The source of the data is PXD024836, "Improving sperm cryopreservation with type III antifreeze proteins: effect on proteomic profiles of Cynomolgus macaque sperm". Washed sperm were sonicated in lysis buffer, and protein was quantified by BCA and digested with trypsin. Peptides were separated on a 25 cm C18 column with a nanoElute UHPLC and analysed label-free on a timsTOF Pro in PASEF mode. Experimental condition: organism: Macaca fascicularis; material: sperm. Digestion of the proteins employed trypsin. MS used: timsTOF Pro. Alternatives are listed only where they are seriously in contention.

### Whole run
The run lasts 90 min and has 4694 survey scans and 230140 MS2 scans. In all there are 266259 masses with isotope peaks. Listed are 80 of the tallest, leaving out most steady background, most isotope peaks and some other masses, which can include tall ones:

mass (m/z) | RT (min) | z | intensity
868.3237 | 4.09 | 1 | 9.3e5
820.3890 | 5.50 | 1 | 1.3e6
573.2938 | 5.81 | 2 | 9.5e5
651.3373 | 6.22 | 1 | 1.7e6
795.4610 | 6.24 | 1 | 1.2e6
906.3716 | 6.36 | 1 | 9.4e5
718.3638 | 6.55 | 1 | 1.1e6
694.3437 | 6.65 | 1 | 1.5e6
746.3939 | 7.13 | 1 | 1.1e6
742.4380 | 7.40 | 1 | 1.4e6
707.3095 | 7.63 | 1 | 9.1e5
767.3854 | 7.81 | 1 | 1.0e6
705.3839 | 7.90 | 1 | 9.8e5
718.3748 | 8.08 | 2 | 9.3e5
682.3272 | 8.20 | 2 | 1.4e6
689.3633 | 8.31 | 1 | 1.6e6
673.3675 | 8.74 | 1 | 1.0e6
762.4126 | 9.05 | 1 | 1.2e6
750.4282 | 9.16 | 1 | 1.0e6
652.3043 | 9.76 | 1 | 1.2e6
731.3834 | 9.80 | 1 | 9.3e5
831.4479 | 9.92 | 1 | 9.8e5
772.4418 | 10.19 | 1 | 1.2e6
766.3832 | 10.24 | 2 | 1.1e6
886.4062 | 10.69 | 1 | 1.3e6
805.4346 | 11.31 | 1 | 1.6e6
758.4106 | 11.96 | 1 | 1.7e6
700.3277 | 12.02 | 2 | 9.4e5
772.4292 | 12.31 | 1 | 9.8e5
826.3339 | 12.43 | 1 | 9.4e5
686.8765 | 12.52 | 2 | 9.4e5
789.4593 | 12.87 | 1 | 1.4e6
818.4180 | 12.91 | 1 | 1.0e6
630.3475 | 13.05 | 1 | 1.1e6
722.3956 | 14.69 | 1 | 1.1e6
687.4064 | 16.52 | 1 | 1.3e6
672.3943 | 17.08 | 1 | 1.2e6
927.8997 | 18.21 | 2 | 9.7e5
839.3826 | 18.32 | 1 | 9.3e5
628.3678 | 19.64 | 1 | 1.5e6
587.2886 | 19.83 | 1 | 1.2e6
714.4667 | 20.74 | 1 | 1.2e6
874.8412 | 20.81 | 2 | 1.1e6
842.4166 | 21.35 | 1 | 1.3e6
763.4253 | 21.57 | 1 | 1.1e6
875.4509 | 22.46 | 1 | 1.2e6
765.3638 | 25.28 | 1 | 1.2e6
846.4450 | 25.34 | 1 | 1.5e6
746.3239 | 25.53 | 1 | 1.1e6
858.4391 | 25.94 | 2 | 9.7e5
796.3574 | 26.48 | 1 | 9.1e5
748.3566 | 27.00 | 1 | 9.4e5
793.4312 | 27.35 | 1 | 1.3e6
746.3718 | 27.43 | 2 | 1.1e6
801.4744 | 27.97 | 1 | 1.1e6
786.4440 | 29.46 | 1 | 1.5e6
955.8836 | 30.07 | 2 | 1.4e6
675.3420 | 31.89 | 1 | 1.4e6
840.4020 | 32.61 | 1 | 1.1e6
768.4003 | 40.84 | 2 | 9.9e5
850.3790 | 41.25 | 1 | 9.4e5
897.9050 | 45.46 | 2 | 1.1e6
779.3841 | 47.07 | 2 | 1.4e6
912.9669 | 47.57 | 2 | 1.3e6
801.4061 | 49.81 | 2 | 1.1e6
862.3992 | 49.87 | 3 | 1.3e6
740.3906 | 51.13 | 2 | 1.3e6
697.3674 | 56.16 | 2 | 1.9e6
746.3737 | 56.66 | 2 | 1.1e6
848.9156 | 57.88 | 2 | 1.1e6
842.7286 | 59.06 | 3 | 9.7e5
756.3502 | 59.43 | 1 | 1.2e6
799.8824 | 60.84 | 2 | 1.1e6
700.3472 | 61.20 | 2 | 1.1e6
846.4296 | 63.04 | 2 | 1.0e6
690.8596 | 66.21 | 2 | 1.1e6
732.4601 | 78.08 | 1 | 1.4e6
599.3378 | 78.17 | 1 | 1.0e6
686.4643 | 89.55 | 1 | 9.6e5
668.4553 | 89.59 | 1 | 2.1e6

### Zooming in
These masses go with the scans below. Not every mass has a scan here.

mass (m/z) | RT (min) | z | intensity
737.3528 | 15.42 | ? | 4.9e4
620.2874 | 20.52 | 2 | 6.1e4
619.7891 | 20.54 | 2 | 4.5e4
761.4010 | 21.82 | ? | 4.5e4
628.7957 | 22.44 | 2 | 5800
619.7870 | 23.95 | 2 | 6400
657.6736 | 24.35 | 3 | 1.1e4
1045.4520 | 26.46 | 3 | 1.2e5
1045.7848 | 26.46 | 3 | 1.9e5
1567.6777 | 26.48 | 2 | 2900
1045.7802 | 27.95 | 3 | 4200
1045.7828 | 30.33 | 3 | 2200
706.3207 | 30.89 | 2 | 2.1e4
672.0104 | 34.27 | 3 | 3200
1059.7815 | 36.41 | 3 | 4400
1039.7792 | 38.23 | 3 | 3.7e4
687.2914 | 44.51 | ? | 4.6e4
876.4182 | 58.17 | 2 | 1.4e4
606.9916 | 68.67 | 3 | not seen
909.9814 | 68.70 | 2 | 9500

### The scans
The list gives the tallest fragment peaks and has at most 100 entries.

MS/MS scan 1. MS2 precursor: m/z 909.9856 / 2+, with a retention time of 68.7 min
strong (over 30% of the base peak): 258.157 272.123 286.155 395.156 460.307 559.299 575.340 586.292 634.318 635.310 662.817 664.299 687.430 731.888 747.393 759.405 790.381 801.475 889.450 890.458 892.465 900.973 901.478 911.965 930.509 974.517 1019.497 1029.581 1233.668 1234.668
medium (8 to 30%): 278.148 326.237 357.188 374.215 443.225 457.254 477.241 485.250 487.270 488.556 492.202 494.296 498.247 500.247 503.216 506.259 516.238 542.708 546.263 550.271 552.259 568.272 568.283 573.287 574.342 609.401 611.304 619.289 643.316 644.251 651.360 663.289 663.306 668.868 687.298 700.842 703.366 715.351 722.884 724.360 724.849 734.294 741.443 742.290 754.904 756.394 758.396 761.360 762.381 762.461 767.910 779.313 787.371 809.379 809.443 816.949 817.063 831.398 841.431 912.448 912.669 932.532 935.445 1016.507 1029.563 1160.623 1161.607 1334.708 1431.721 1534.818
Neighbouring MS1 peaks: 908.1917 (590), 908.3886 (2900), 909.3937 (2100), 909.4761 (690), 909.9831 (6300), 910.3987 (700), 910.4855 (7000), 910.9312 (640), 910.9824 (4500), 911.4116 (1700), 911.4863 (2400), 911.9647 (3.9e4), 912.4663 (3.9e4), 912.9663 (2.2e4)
Matched peaks:
y4 460.307
y5 +N 574.342
y6 +I 687.430
y7 +N 801.475
y8 +E 930.509
y9 +V 1029.581
y11 +GF 1233.668
y12 +T 1334.708
y13(2+) +Q 731.888
y15(2+) +VA 816.949
b2 +WV 286.155
b3 +A 357.188
b4 +Q 485.250
b5 +T 586.292
b6 +G 643.316
b7 +F 790.381
b8 +V 889.450
y8-NH3(2+) 457.254
y13-H2O(2+) 722.884
y14-H2O(2+) 758.396
b5-H2O 568.283
a2 258.157
a7 762.381
precursor-H2O(2+) 900.973
precursor-NH3(2+) 901.478
y11 iso1 1234.668
Best candidate: WVAQTGFVENINSILK (very strong)

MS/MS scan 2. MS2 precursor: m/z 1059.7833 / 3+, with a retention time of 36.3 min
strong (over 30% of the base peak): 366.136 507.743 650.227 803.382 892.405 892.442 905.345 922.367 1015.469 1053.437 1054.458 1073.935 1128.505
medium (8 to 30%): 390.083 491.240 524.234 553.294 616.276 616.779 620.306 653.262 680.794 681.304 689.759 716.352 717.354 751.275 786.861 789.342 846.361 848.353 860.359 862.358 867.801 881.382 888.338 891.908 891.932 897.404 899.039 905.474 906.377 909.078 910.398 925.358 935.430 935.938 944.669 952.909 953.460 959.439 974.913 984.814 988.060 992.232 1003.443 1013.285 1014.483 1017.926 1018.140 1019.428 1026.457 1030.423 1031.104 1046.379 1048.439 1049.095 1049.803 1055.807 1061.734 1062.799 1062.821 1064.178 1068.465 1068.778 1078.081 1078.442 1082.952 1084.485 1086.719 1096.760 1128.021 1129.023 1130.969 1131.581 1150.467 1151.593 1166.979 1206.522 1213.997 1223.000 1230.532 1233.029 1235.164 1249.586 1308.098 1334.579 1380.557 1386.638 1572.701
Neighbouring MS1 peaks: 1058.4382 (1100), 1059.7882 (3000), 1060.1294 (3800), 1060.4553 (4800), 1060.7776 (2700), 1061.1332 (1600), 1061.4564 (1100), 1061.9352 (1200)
Matched peaks:
y4 491.240
y6 +PQ 716.352
y7 +S 803.382
y9 +PN 1014.483
y9(2+) 507.743
y14 1572.701
y14(2+) 786.861
y16(2+) +PL 891.932
y17(2+) +S 935.430
y18(2+) +C(cam) 1015.469
y20(2+) +PE 1128.505
b5 650.227
b6 +T 751.275
b7 +K(carb) 922.367
b8 +P 1019.428
b14(2+) 860.359
b17(2+) +VES 1017.926
b19(2+) +EP 1130.969
b3-H2O 390.083
b7-NH3 905.345
b11-NH3(2+) 689.759
b18-NH3(2+) 1073.935
b21-NH3(2+) 1223.000
internal-PLNVE 553.294
y17(2+) iso1 935.938
Best candidate: C(cam)C(cam)SLETK(carb)PEC(cam)SPLNVESEPNSPQTQDK (strong)

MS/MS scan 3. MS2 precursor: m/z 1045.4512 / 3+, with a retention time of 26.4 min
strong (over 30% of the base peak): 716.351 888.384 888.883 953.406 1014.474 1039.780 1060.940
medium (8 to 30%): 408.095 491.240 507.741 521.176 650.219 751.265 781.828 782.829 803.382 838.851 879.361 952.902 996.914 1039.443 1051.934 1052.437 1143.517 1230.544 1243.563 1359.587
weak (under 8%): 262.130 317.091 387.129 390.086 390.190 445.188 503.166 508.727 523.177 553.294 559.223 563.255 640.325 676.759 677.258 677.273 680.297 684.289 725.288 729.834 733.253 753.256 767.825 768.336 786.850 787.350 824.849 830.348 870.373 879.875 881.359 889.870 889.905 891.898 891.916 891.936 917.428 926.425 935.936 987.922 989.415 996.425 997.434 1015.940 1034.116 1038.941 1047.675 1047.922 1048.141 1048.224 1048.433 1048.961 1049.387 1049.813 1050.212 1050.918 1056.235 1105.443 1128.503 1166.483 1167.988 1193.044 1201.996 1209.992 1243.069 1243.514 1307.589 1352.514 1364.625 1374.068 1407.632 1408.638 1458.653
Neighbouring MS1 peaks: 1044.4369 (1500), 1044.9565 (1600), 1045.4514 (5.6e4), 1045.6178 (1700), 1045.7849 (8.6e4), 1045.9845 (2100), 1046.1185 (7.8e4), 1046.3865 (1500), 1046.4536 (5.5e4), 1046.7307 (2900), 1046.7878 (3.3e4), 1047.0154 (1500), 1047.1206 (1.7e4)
Relative to scan 2, the neutral mass is about 43.00 Da lighter. Shared peaks include scan 2's y4, y6, y7, y9, y9(2+), y14(2+), y16(2+) and y20(2+). Moved by the same mass, divided by the ion's charge: scan 2's b7 to 879.361, b14(2+) to 838.851, b17(2+) to 996.425.
Matched peaks:
y3 +QDK 390.190
y4 +T 491.240
y6 +PQ 716.351
y7 +S 803.382
y8 +N 917.428
y9 +P 1014.474
y9(2+) 507.741
y10 +E 1143.517
y11 +S 1230.544
y12 +E 1359.587
y12(2+) 680.297
y13 +V 1458.653
y13(2+) 729.834
y14(2+) +N 786.850
y16(2+) +PL 891.916
y20(2+) 1128.503
y22(2+) +TK 1243.069
y23(2+) +E 1307.589
y25(2+) +SL 1407.632
b3 +C(cam)C(cam)S 408.095
b4 +L 521.176
b5 +E 650.219
b6 +T 751.265
b7 +K 879.361
b9 +PE 1105.443
b11 +C(cam)S 1352.514
b11(2+) 676.759
b12(2+) +P 725.288
b13(2+) +L 781.828
b14(2+) +N 838.851
b15(2+) +V 888.384
b16(2+) +E 952.902
b17(2+) +S 996.425
b18(2+) +E 1060.940
b20(2+) +PN 1166.483
b21(2+) +S 1209.992
y10-H2O(2+) 563.255
y17-H2O(2+) 926.425
b3-H2O 390.086
b4-H2O 503.166
b6-H2O 733.253
b15-NH3(2+) 879.875
b18-H2O(2+) 1051.934
b18-NH3(2+) 1052.437
precursor-H2O(3+) 1039.443
precursor-NH3(3+) 1039.780
internal-PEC(cam) 387.129
internal-VESE 445.188
internal-PLNVE 553.294
internal-PLNVES 640.325
b11(2+) iso1 677.258
b15(2+) iso1 888.883
b16(2+) iso1 953.406
y22(2+) iso1 1243.563
Best candidate: C(cam)C(cam)SLETKPEC(cam)SPLNVESEPNSPQTQDK (very strong)

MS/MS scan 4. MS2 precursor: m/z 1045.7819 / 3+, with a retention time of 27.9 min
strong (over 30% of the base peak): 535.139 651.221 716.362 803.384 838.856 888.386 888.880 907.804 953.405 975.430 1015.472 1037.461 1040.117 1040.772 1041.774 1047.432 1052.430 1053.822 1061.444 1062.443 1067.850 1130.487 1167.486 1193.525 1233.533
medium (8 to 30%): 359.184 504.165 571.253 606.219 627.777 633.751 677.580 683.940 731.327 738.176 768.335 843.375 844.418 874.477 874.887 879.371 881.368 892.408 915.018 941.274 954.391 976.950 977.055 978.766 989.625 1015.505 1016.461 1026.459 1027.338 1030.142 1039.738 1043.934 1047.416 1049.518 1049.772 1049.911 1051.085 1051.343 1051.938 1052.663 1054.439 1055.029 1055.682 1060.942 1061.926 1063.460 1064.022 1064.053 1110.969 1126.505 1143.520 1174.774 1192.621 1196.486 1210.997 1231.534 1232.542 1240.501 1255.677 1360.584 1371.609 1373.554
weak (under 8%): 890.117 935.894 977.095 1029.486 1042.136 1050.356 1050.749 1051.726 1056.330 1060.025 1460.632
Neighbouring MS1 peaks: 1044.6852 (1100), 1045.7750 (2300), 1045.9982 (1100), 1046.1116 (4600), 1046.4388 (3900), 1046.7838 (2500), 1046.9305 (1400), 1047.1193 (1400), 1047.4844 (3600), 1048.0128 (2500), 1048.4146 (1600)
Against scan 3, this peptide measures about 0.99 Da heavier. The peaks in common include scan 3's b7, b14(2+), b15(2+), b18(2+), y6 and y7. Moved by the same mass, divided by the ion's charge: scan 3's y9 to 1015.472, y11 to 1231.534, y12 to 1360.584, y16(2+) to 892.408.
Matched peaks:
y6 716.362
y7 +S 803.384
y9 +PN(deam) 1015.472
y11 +SE 1231.534
y12 +E 1360.584
y16(2+) 892.408
b7 879.371
b14(2+) 838.856
b15(2+) +V 888.386
b18(2+) +ESE 1060.942
y10-H2O 1126.505
b18-H2O(2+) 1051.938
b18-NH3(2+) 1052.430
precursor-NH3(3+) 1040.117
b15(2+) iso1 888.880
b18(2+) iso1 1061.444
Best candidate: C(cam)C(cam)SLETKPEC(cam)SPLNVESEPN(deam)SPQTQDK (strong)

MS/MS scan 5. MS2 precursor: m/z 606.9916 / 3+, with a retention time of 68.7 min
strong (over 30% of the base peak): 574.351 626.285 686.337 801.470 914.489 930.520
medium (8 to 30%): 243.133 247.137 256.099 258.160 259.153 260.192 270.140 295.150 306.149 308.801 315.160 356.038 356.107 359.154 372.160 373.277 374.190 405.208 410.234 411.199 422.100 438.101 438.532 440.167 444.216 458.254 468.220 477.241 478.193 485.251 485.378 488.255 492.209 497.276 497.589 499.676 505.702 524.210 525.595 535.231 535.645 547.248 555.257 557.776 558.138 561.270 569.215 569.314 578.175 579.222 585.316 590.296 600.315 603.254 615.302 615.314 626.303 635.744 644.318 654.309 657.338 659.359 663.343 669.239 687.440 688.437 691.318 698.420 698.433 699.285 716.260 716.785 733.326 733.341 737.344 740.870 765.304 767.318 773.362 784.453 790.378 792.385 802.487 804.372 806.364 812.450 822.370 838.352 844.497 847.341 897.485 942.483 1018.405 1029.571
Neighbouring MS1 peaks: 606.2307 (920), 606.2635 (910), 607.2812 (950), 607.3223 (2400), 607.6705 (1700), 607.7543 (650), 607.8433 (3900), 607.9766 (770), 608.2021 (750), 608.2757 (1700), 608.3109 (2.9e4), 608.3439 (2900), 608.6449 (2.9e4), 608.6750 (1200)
Same neutral mass as scan 1, at another charge and at about the same time. Recurring here: scan 1's b4, b7, y5, y6, y7, y8 and y9.
Matched peaks:
y2 +LK 260.192
y3 +I 373.277
y5 +NS 574.351
y6 +I 687.440
y7 +N 801.470
y8 +E 930.520
y9 +V 1029.571
b4 485.251
b7 +TGF 790.378
y7-NH3 784.453
y12-NH3(2+) 659.359
b4-NH3 468.220
b6-NH3 626.285
b7-NH3 773.362
a2 258.160
internal-TGFV 405.208
Best candidate: WVAQTGFVENINSILK (very strong)

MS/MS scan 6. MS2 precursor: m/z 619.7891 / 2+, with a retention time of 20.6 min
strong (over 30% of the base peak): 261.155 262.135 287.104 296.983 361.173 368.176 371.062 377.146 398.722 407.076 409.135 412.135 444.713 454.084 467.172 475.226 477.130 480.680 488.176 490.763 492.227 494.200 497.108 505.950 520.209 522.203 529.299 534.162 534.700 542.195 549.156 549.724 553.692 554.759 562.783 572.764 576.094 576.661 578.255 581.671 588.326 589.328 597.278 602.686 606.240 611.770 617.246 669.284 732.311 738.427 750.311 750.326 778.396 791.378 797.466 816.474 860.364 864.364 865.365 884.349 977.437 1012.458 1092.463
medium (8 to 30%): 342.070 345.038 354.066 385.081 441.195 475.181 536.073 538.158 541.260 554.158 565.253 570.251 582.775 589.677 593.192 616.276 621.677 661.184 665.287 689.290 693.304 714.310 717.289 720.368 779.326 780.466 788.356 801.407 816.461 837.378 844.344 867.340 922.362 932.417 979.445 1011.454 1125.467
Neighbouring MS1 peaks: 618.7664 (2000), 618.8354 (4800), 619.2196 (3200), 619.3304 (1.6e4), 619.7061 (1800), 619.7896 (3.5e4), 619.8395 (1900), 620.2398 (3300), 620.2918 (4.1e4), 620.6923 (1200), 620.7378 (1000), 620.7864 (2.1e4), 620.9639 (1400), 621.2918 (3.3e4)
Matched peaks:
y2 +DK 262.135
y5 +VNL 588.326
b5 520.209
b7 +MV 750.311
b8 +N 864.364
b9 +L 977.437
b10 +D 1092.463
y9-NH3 1011.454
b7-H2O 732.311
y9-NH3 iso1 1012.458
Best candidate: D(-h2o)IDGHMVNLDK (very weak); or DID(-h2o)GHMVNLDK (very weak)

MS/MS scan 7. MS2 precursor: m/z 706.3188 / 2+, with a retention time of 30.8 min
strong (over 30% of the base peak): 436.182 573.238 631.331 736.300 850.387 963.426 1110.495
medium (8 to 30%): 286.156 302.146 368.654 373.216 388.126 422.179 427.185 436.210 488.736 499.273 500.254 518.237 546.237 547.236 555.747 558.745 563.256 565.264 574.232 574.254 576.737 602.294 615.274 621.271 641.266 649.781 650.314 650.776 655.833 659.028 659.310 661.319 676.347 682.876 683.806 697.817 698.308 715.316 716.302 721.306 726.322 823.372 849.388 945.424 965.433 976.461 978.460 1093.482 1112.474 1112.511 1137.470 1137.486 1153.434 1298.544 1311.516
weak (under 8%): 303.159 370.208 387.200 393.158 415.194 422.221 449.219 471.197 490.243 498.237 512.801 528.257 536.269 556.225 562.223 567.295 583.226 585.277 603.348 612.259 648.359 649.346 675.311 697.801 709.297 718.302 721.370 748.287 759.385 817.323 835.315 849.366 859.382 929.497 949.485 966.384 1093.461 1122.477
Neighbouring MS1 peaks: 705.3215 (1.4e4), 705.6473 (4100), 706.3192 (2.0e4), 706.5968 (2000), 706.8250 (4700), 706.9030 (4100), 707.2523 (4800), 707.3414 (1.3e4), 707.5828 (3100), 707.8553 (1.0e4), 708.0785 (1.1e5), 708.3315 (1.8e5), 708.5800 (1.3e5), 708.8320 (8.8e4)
Matched peaks:
y3 +C(cam)EK 436.182
y4 +H 573.238
y5 +Y 736.300
y5(2+) 368.654
y6 +I 849.388
y7 +N 963.426
y8 +F 1110.495
y8(2+) 555.747
y9(2+) +M 621.271
y10 +G 1298.544
y10(2+) 649.781
b3 +LGM 302.146
b4 +F 449.219
b5 +N 563.256
b6 +I 676.347
b8 +YH 976.461
b8(2+) 488.736
y5-H2O 718.302
y7-H2O 945.424
y8-NH3 1093.482
y8-NH3(2+) 547.236
y9-H2O(2+) 612.259
y10-NH3(2+) 641.266
b5-NH3 546.237
b6-NH3 659.310
precursor-NH3(2+) 697.817
internal-MFN 393.158
Best candidate: LGMFNIYHC(cam)EK (very strong)

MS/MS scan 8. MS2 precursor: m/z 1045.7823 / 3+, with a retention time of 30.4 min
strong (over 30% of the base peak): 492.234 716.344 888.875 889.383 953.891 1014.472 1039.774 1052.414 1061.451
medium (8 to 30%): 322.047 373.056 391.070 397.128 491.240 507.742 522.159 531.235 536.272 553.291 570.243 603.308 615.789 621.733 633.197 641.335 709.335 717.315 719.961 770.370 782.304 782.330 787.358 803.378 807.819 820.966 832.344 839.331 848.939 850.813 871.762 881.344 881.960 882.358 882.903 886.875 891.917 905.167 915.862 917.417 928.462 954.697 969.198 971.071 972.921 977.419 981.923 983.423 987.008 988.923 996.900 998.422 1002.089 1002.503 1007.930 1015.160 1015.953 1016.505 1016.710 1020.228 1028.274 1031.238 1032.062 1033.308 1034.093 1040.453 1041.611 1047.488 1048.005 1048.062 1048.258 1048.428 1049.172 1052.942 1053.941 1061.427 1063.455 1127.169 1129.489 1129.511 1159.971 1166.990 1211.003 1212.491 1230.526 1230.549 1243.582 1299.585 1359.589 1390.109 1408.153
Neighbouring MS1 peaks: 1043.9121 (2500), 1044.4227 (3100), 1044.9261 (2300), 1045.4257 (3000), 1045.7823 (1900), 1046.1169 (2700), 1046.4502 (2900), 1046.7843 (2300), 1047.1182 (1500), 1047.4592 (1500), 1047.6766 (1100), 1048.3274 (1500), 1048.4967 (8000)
Matched peaks:
y4 491.240
y6 +PQ 716.344
y7 +S 803.378
y8 +N 917.417
y9 +P 1014.472
y9(2+) 507.742
y11 +SE 1230.549
y11(2+) 615.789
y12 +E 1359.589
y14(2+) +N(deam)V 787.358
y18(2+) 1015.953
y22(2+) 1243.582
y25(2+) +SLE 1408.153
b14(2+) 839.331
b15(2+) +V 888.875
b17(2+) +ES 996.900
b18(2+) +E 1061.451
b20(2+) +PN 1166.990
y23-NH3(2+) 1299.585
b18-H2O(2+) 1052.414
b18-NH3(2+) 1052.942
precursor-H2O(3+) 1039.774
internal-PQTQD 570.243
b15(2+) iso1 889.383
Best candidate: C(cam)C(cam)SLETKPEC(cam)SPLN(deam)VESEPNSPQTQDK (weak)

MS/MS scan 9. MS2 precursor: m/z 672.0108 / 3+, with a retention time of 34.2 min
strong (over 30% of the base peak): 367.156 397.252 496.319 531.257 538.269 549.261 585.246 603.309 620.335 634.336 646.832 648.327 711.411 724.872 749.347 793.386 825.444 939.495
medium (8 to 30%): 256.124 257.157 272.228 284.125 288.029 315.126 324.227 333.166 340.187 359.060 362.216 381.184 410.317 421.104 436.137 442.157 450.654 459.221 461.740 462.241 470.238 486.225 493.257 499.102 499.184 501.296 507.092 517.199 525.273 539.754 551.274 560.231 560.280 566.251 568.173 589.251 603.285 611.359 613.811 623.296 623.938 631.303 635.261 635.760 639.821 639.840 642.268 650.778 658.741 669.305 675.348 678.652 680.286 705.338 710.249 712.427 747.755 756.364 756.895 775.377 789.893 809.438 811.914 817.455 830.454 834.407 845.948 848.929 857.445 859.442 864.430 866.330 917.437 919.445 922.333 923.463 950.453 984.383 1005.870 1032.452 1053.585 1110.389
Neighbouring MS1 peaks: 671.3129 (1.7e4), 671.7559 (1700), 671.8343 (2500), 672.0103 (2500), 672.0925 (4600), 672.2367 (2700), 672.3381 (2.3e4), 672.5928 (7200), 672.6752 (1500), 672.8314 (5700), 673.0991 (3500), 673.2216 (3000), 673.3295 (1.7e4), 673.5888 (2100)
Matched peaks:
y3 +HLK 397.252
y4 +V 496.319
y6 +TN 711.411
y7 +N 825.444
y8 +N 939.495
y15(2+) 857.445
b4 549.261
b5 +V 648.327
b6 +G 705.338
b9(2+) +QEL 538.269
y8-NH3(2+) 461.740
y11-NH3(2+) 646.832
y12-NH3(2+) 675.348
y13-NH3(2+) 724.872
y15-NH3(2+) 848.929
b2-NH3 284.125
b4-H2O 531.257
b5-NH3 631.303
a5 620.335
internal-GQE 315.126
Best candidate: K(carb)ETFVGQELNNTNVHLK (moderate); or (carb)-KETFVGQELNNTNVHLK (very weak)

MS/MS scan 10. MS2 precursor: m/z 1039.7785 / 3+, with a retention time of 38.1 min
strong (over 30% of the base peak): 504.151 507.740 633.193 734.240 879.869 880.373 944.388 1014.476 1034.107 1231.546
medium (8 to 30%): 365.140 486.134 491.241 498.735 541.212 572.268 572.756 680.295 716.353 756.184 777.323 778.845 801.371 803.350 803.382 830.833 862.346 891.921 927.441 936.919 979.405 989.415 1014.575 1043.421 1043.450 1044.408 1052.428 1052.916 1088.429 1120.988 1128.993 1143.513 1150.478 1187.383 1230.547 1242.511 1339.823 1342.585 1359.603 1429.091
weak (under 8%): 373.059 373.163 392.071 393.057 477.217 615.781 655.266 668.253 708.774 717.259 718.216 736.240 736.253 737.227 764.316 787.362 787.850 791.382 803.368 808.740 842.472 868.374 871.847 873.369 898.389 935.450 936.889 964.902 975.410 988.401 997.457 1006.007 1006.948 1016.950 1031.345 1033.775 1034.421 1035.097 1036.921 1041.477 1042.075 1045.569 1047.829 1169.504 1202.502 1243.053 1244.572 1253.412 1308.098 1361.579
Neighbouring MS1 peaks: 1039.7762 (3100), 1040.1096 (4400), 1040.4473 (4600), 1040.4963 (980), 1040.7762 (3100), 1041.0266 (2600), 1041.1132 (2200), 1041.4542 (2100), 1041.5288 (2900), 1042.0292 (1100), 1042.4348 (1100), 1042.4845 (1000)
Against scan 3, this peptide measures about 17.02 Da lighter. Shared peaks include scan 3's y9, y9(2+), y10, y11, y12, y12(2+), y16(2+) and y22(2+). Moved by the same mass: scan 3's b4 to 504.151, b5 to 633.193, b6 to 734.240, b7 to 862.346, b9 to 1088.429.
Matched peaks:
y4 491.241
y6 +PQ 716.353
y7 +S 803.382
y9 +PN 1014.476
y9(2+) 507.740
y10 +E 1143.513
y10(2+) 572.268
y11 +S 1230.547
y11(2+) 615.781
y12 +E 1359.603
y12(2+) 680.295
y16(2+) 891.921
y17(2+) +S 935.450
y22(2+) 1243.053
b4 504.151
b5 +E 633.193
b6 +T 734.240
b7 +K 862.346
b9 +PE 1088.429
b11(2+) +C(cam)S 668.253
b15(2+) 879.869
b16(2+) +E 944.388
b18(2+) +SE 1052.428
y3-NH3 373.163
y9-NH3 997.457
y9-H2O(2+) 498.735
y12-NH3 1342.585
y18-NH3(2+) 1006.948
b3-H2O 373.059
b4-H2O 486.134
b13-H2O(2+) 764.316
b17-NH3(2+) 979.405
b18-H2O(2+) 1043.421
precursor-H2O(3+) 1033.775
precursor-NH3(3+) 1034.107
b15(2+) iso1 880.373
y11 iso1 1231.546
Best candidate: C(pyrocam)C(cam)SLETKPEC(cam)SPLNVESEPNSPQTQDK (moderate)

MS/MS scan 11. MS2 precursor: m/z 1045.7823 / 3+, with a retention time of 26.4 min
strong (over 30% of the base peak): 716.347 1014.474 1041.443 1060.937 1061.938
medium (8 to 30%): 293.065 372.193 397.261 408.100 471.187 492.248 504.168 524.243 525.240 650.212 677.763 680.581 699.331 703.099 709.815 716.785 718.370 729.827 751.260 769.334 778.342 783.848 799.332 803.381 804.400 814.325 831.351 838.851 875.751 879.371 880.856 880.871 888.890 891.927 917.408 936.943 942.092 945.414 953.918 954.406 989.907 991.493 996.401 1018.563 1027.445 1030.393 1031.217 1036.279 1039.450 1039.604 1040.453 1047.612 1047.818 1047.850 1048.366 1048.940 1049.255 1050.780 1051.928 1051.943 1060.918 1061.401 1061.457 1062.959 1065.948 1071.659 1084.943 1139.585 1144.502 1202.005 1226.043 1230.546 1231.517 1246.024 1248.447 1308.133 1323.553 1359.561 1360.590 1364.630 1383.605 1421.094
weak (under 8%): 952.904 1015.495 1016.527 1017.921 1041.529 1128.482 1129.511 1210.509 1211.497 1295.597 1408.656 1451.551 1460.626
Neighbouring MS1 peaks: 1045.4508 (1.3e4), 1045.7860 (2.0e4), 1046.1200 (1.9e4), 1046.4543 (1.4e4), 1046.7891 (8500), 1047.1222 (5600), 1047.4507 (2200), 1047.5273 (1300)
Matched peaks:
y6 716.347
y7 +S 803.381
y8 +N 917.408
y9 +P 1014.474
y11 +SE 1230.546
y13(2+) +VE 729.827
y16(2+) +PLN 891.927
y20(2+) 1128.482
b3 +C(cam)C(cam)S 408.100
b5 +LE 650.212
b6 +T 751.260
b7 +K 879.371
b14(2+) 838.851
b16(2+) +VE 952.904
b17(2+) +S 996.401
b18(2+) +E 1060.937
y6-NH3 699.331
y14-NH3(2+) 778.342
b10-NH3 1248.447
b12-NH3(2+) 716.785
b18-H2O(2+) 1051.943
a2 293.065
precursor-H2O(3+) 1039.450
internal-PNSPQ 524.243
Best candidate: C(cam)C(cam)SLETKPEC(cam)SPLNVESEPNSPQTQDK isolated at M+1 (weak); or C(cam)C(cam)SLETKPEC(cam)SPLN(deam)VESEPNSPQTQDK (very weak)

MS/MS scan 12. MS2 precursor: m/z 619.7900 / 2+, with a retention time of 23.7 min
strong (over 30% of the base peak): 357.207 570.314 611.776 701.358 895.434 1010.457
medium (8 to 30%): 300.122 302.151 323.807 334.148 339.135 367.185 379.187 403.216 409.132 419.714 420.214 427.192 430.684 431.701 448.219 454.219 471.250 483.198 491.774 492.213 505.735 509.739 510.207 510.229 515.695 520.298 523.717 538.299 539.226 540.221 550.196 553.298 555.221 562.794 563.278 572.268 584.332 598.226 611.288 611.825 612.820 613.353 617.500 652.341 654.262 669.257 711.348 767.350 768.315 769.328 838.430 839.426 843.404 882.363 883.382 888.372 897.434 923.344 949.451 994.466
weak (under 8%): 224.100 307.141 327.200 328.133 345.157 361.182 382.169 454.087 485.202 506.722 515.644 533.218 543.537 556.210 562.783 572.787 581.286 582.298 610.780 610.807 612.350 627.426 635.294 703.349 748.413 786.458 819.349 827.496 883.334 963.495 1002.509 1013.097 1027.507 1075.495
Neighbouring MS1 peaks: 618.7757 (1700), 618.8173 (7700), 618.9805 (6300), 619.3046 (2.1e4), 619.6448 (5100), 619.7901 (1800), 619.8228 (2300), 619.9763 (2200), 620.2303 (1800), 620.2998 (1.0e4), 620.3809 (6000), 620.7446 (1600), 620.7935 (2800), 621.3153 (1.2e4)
Matched peaks:
y3 +LD(-h2o)K 357.207
y4 +N 471.250
y5 +V 570.314
y6 +M 701.358
y7(2+) +H 419.714
y8 +G 895.434
y8(2+) 448.219
y9 +D 1010.457
y9(2+) 505.735
b6 669.257
b7 +V 768.315
b8 +N 882.363
y4-NH3 454.219
y5-NH3 553.298
precursor-H2O(2+) 610.780
internal-VNL 327.200
internal-MVN 345.157
Best candidate: DIDGHMVNLD(-h2o)K (strong)

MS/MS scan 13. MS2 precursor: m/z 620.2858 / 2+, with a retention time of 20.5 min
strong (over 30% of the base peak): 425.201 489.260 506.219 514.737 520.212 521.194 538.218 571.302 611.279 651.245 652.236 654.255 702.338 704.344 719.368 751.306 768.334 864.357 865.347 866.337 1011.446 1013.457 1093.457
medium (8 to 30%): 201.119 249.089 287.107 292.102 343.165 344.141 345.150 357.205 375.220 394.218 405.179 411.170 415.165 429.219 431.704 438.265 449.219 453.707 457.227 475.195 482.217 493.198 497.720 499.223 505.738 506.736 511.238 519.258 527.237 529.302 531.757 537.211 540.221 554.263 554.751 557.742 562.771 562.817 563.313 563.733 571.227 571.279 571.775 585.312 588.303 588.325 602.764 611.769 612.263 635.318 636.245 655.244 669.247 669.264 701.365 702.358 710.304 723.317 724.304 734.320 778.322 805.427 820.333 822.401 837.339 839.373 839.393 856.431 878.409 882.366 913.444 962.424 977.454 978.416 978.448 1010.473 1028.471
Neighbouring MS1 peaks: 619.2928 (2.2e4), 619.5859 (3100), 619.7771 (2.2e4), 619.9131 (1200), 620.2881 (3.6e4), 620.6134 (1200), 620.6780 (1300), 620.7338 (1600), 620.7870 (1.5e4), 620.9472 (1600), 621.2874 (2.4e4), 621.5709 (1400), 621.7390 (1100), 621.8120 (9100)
Matched peaks: nothing assigned
Best candidate: not identified

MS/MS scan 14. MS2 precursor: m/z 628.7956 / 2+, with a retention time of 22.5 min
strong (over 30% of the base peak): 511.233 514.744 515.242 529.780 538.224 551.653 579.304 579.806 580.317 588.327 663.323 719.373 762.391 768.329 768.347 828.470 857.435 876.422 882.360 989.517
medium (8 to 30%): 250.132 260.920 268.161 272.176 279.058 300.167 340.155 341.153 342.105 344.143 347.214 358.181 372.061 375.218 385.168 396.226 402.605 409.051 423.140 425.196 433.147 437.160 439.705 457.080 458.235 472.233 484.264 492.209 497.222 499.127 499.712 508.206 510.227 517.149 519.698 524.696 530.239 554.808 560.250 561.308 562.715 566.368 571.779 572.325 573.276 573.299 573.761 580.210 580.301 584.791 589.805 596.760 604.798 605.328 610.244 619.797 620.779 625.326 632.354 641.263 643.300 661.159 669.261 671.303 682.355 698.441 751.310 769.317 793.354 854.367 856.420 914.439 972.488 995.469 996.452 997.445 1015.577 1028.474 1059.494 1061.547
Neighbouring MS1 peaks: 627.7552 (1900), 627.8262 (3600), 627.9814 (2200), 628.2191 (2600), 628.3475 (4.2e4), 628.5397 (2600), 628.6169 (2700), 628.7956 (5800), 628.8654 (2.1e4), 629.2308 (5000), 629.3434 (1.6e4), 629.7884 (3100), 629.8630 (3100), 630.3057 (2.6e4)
Against scan 12, this peptide measures about 18.01 Da heavier. Recurring here: that scan's b6, b7 and b8. Moved by the same mass, divided by the ion's charge: that scan's y3 to 375.218, y5 to 588.327, y6 to 719.373, y9 to 1028.474, y9(2+) to 514.744.
Matched peaks:
y3 +LDK 375.218
y5 +VN 588.327
y6 +M 719.373
y7 +H 856.420
y9 +DG 1028.474
y9(2+) 514.744
b3 +DID 344.143
b5 +GH 538.224
b6 +M 669.261
b7 +V 768.329
b8 +N 882.360
b9 +L 995.469
y4-NH3 472.233
a5 510.227
a6 641.263
precursor-H2O(2+) 619.797
Best candidate: DIDGHMVNLDK (very strong)

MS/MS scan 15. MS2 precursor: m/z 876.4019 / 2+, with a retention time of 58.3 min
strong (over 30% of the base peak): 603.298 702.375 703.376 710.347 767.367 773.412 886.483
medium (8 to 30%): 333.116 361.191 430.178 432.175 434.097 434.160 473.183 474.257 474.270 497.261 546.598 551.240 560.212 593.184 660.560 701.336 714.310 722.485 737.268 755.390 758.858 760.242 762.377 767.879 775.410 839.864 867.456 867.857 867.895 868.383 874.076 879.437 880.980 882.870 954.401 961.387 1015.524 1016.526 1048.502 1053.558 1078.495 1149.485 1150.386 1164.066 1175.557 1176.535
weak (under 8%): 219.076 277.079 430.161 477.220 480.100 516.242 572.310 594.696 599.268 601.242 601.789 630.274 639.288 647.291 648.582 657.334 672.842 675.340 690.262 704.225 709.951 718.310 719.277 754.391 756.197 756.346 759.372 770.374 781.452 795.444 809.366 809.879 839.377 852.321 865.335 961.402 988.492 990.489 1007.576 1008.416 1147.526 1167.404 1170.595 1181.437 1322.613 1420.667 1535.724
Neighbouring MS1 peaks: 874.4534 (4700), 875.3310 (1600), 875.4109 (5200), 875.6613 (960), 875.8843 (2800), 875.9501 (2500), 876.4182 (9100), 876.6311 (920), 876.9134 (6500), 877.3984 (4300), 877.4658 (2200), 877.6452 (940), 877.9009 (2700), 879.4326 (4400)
Matched peaks:
y4 474.270
y5 +E 603.298
y6 +V 702.375
y7 +A 773.412
y8 +I 886.483
y9 +E 1015.524
y10 +C(cam) 1175.557
y11 +F 1322.613
y12(2+) +P 710.347
y13(2+) +N 767.367
b2 +SM 219.076
b3 +N 333.116
b4 +P 430.178
b6 +FC(cam) 737.268
b10 1149.485
y7-H2O 755.390
y12-H2O(2+) 701.336
y13-NH3(2+) 758.858
b5-NH3 560.212
b6-H2O 719.277
b8-H2O 961.387
precursor-NH3(2+) 867.895
internal-PFC(cam)EIA 718.310
y9 iso1 1016.526
Best candidate: SMNPFC(cam)EIAVEEAVR (very strong)

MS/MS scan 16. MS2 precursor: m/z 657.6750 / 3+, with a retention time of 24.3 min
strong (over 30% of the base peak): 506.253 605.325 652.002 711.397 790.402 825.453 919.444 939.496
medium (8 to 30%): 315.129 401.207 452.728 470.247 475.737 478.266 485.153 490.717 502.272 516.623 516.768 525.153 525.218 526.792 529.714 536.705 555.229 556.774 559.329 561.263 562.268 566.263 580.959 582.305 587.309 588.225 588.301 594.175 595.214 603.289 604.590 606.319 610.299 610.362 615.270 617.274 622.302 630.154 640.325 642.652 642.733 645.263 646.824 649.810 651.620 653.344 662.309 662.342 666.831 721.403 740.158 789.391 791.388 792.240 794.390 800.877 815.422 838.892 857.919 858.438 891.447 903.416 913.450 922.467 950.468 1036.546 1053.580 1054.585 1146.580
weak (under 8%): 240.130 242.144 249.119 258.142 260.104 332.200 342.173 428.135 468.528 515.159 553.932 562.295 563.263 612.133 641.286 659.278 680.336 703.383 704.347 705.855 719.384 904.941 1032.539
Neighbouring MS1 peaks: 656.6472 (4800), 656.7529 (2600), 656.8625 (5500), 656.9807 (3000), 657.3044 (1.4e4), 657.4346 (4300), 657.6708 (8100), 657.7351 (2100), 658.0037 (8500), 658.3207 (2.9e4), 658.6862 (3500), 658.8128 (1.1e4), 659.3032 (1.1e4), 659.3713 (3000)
Matched peaks:
y5 610.362
y7 +NT 825.453
y8 +N 939.496
y8(2+) 470.247
y9(2+) +L 526.792
b2 +KE 258.142
b4 +TF 506.253
b5 +V 605.325
b6 +G 662.342
b7 +Q 790.402
b8 +E 919.444
b9 +L 1032.539
b9(2+) 516.768
b10 +N 1146.580
y8-NH3 922.467
y10-H2O(2+) 582.305
y11-NH3(2+) 646.824
y16-NH3(2+) 913.450
b2-H2O 240.130
b5-H2O 587.309
b5-NH3 588.301
b11-NH3(2+) 622.302
a8 891.447
precursor-NH3(3+) 652.002
internal-TF 249.119
internal-GQE 315.129
internal-LNN 342.173
Best candidate: KETFVGQELNNTNVHLK (very strong)

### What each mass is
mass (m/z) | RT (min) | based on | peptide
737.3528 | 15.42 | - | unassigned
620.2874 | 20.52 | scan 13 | unassigned
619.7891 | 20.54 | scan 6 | D(-h2o)IDGHMVNLDK (only a guess)
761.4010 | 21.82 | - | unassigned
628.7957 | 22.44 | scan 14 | DIDGHMVNLDK
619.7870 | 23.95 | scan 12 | DIDGHMVNLD(-h2o)K
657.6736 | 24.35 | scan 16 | KETFVGQELNNTNVHLK
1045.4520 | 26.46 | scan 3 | C(cam)C(cam)SLETKPEC(cam)SPLNVESEPNSPQTQDK
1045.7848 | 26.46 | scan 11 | C(cam)C(cam)SLETKPEC(cam)SPLNVESEPNSPQTQDK isolated at M+1 (uncertain)
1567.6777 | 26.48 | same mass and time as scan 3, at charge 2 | C(cam)C(cam)SLETKPEC(cam)SPLNVESEPNSPQTQDK
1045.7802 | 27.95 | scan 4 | C(cam)C(cam)SLETKPEC(cam)SPLNVESEPN(deam)SPQTQDK
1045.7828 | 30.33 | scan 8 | C(cam)C(cam)SLETKPEC(cam)SPLN(deam)VESEPNSPQTQDK (only a guess)
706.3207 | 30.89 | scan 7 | LGMFNIYHC(cam)EK
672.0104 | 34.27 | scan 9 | K(carb)ETFVGQELNNTNVHLK (site uncertain)
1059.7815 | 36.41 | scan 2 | C(cam)C(cam)SLETK(carb)PEC(cam)SPLNVESEPNSPQTQDK
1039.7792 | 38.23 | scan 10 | C(pyrocam)C(cam)SLETKPEC(cam)SPLNVESEPNSPQTQDK (uncertain)
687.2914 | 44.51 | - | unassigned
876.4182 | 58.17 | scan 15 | SMNPFC(cam)EIAVEEAVR
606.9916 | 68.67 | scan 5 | WVAQTGFVENINSILK
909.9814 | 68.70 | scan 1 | WVAQTGFVENINSILK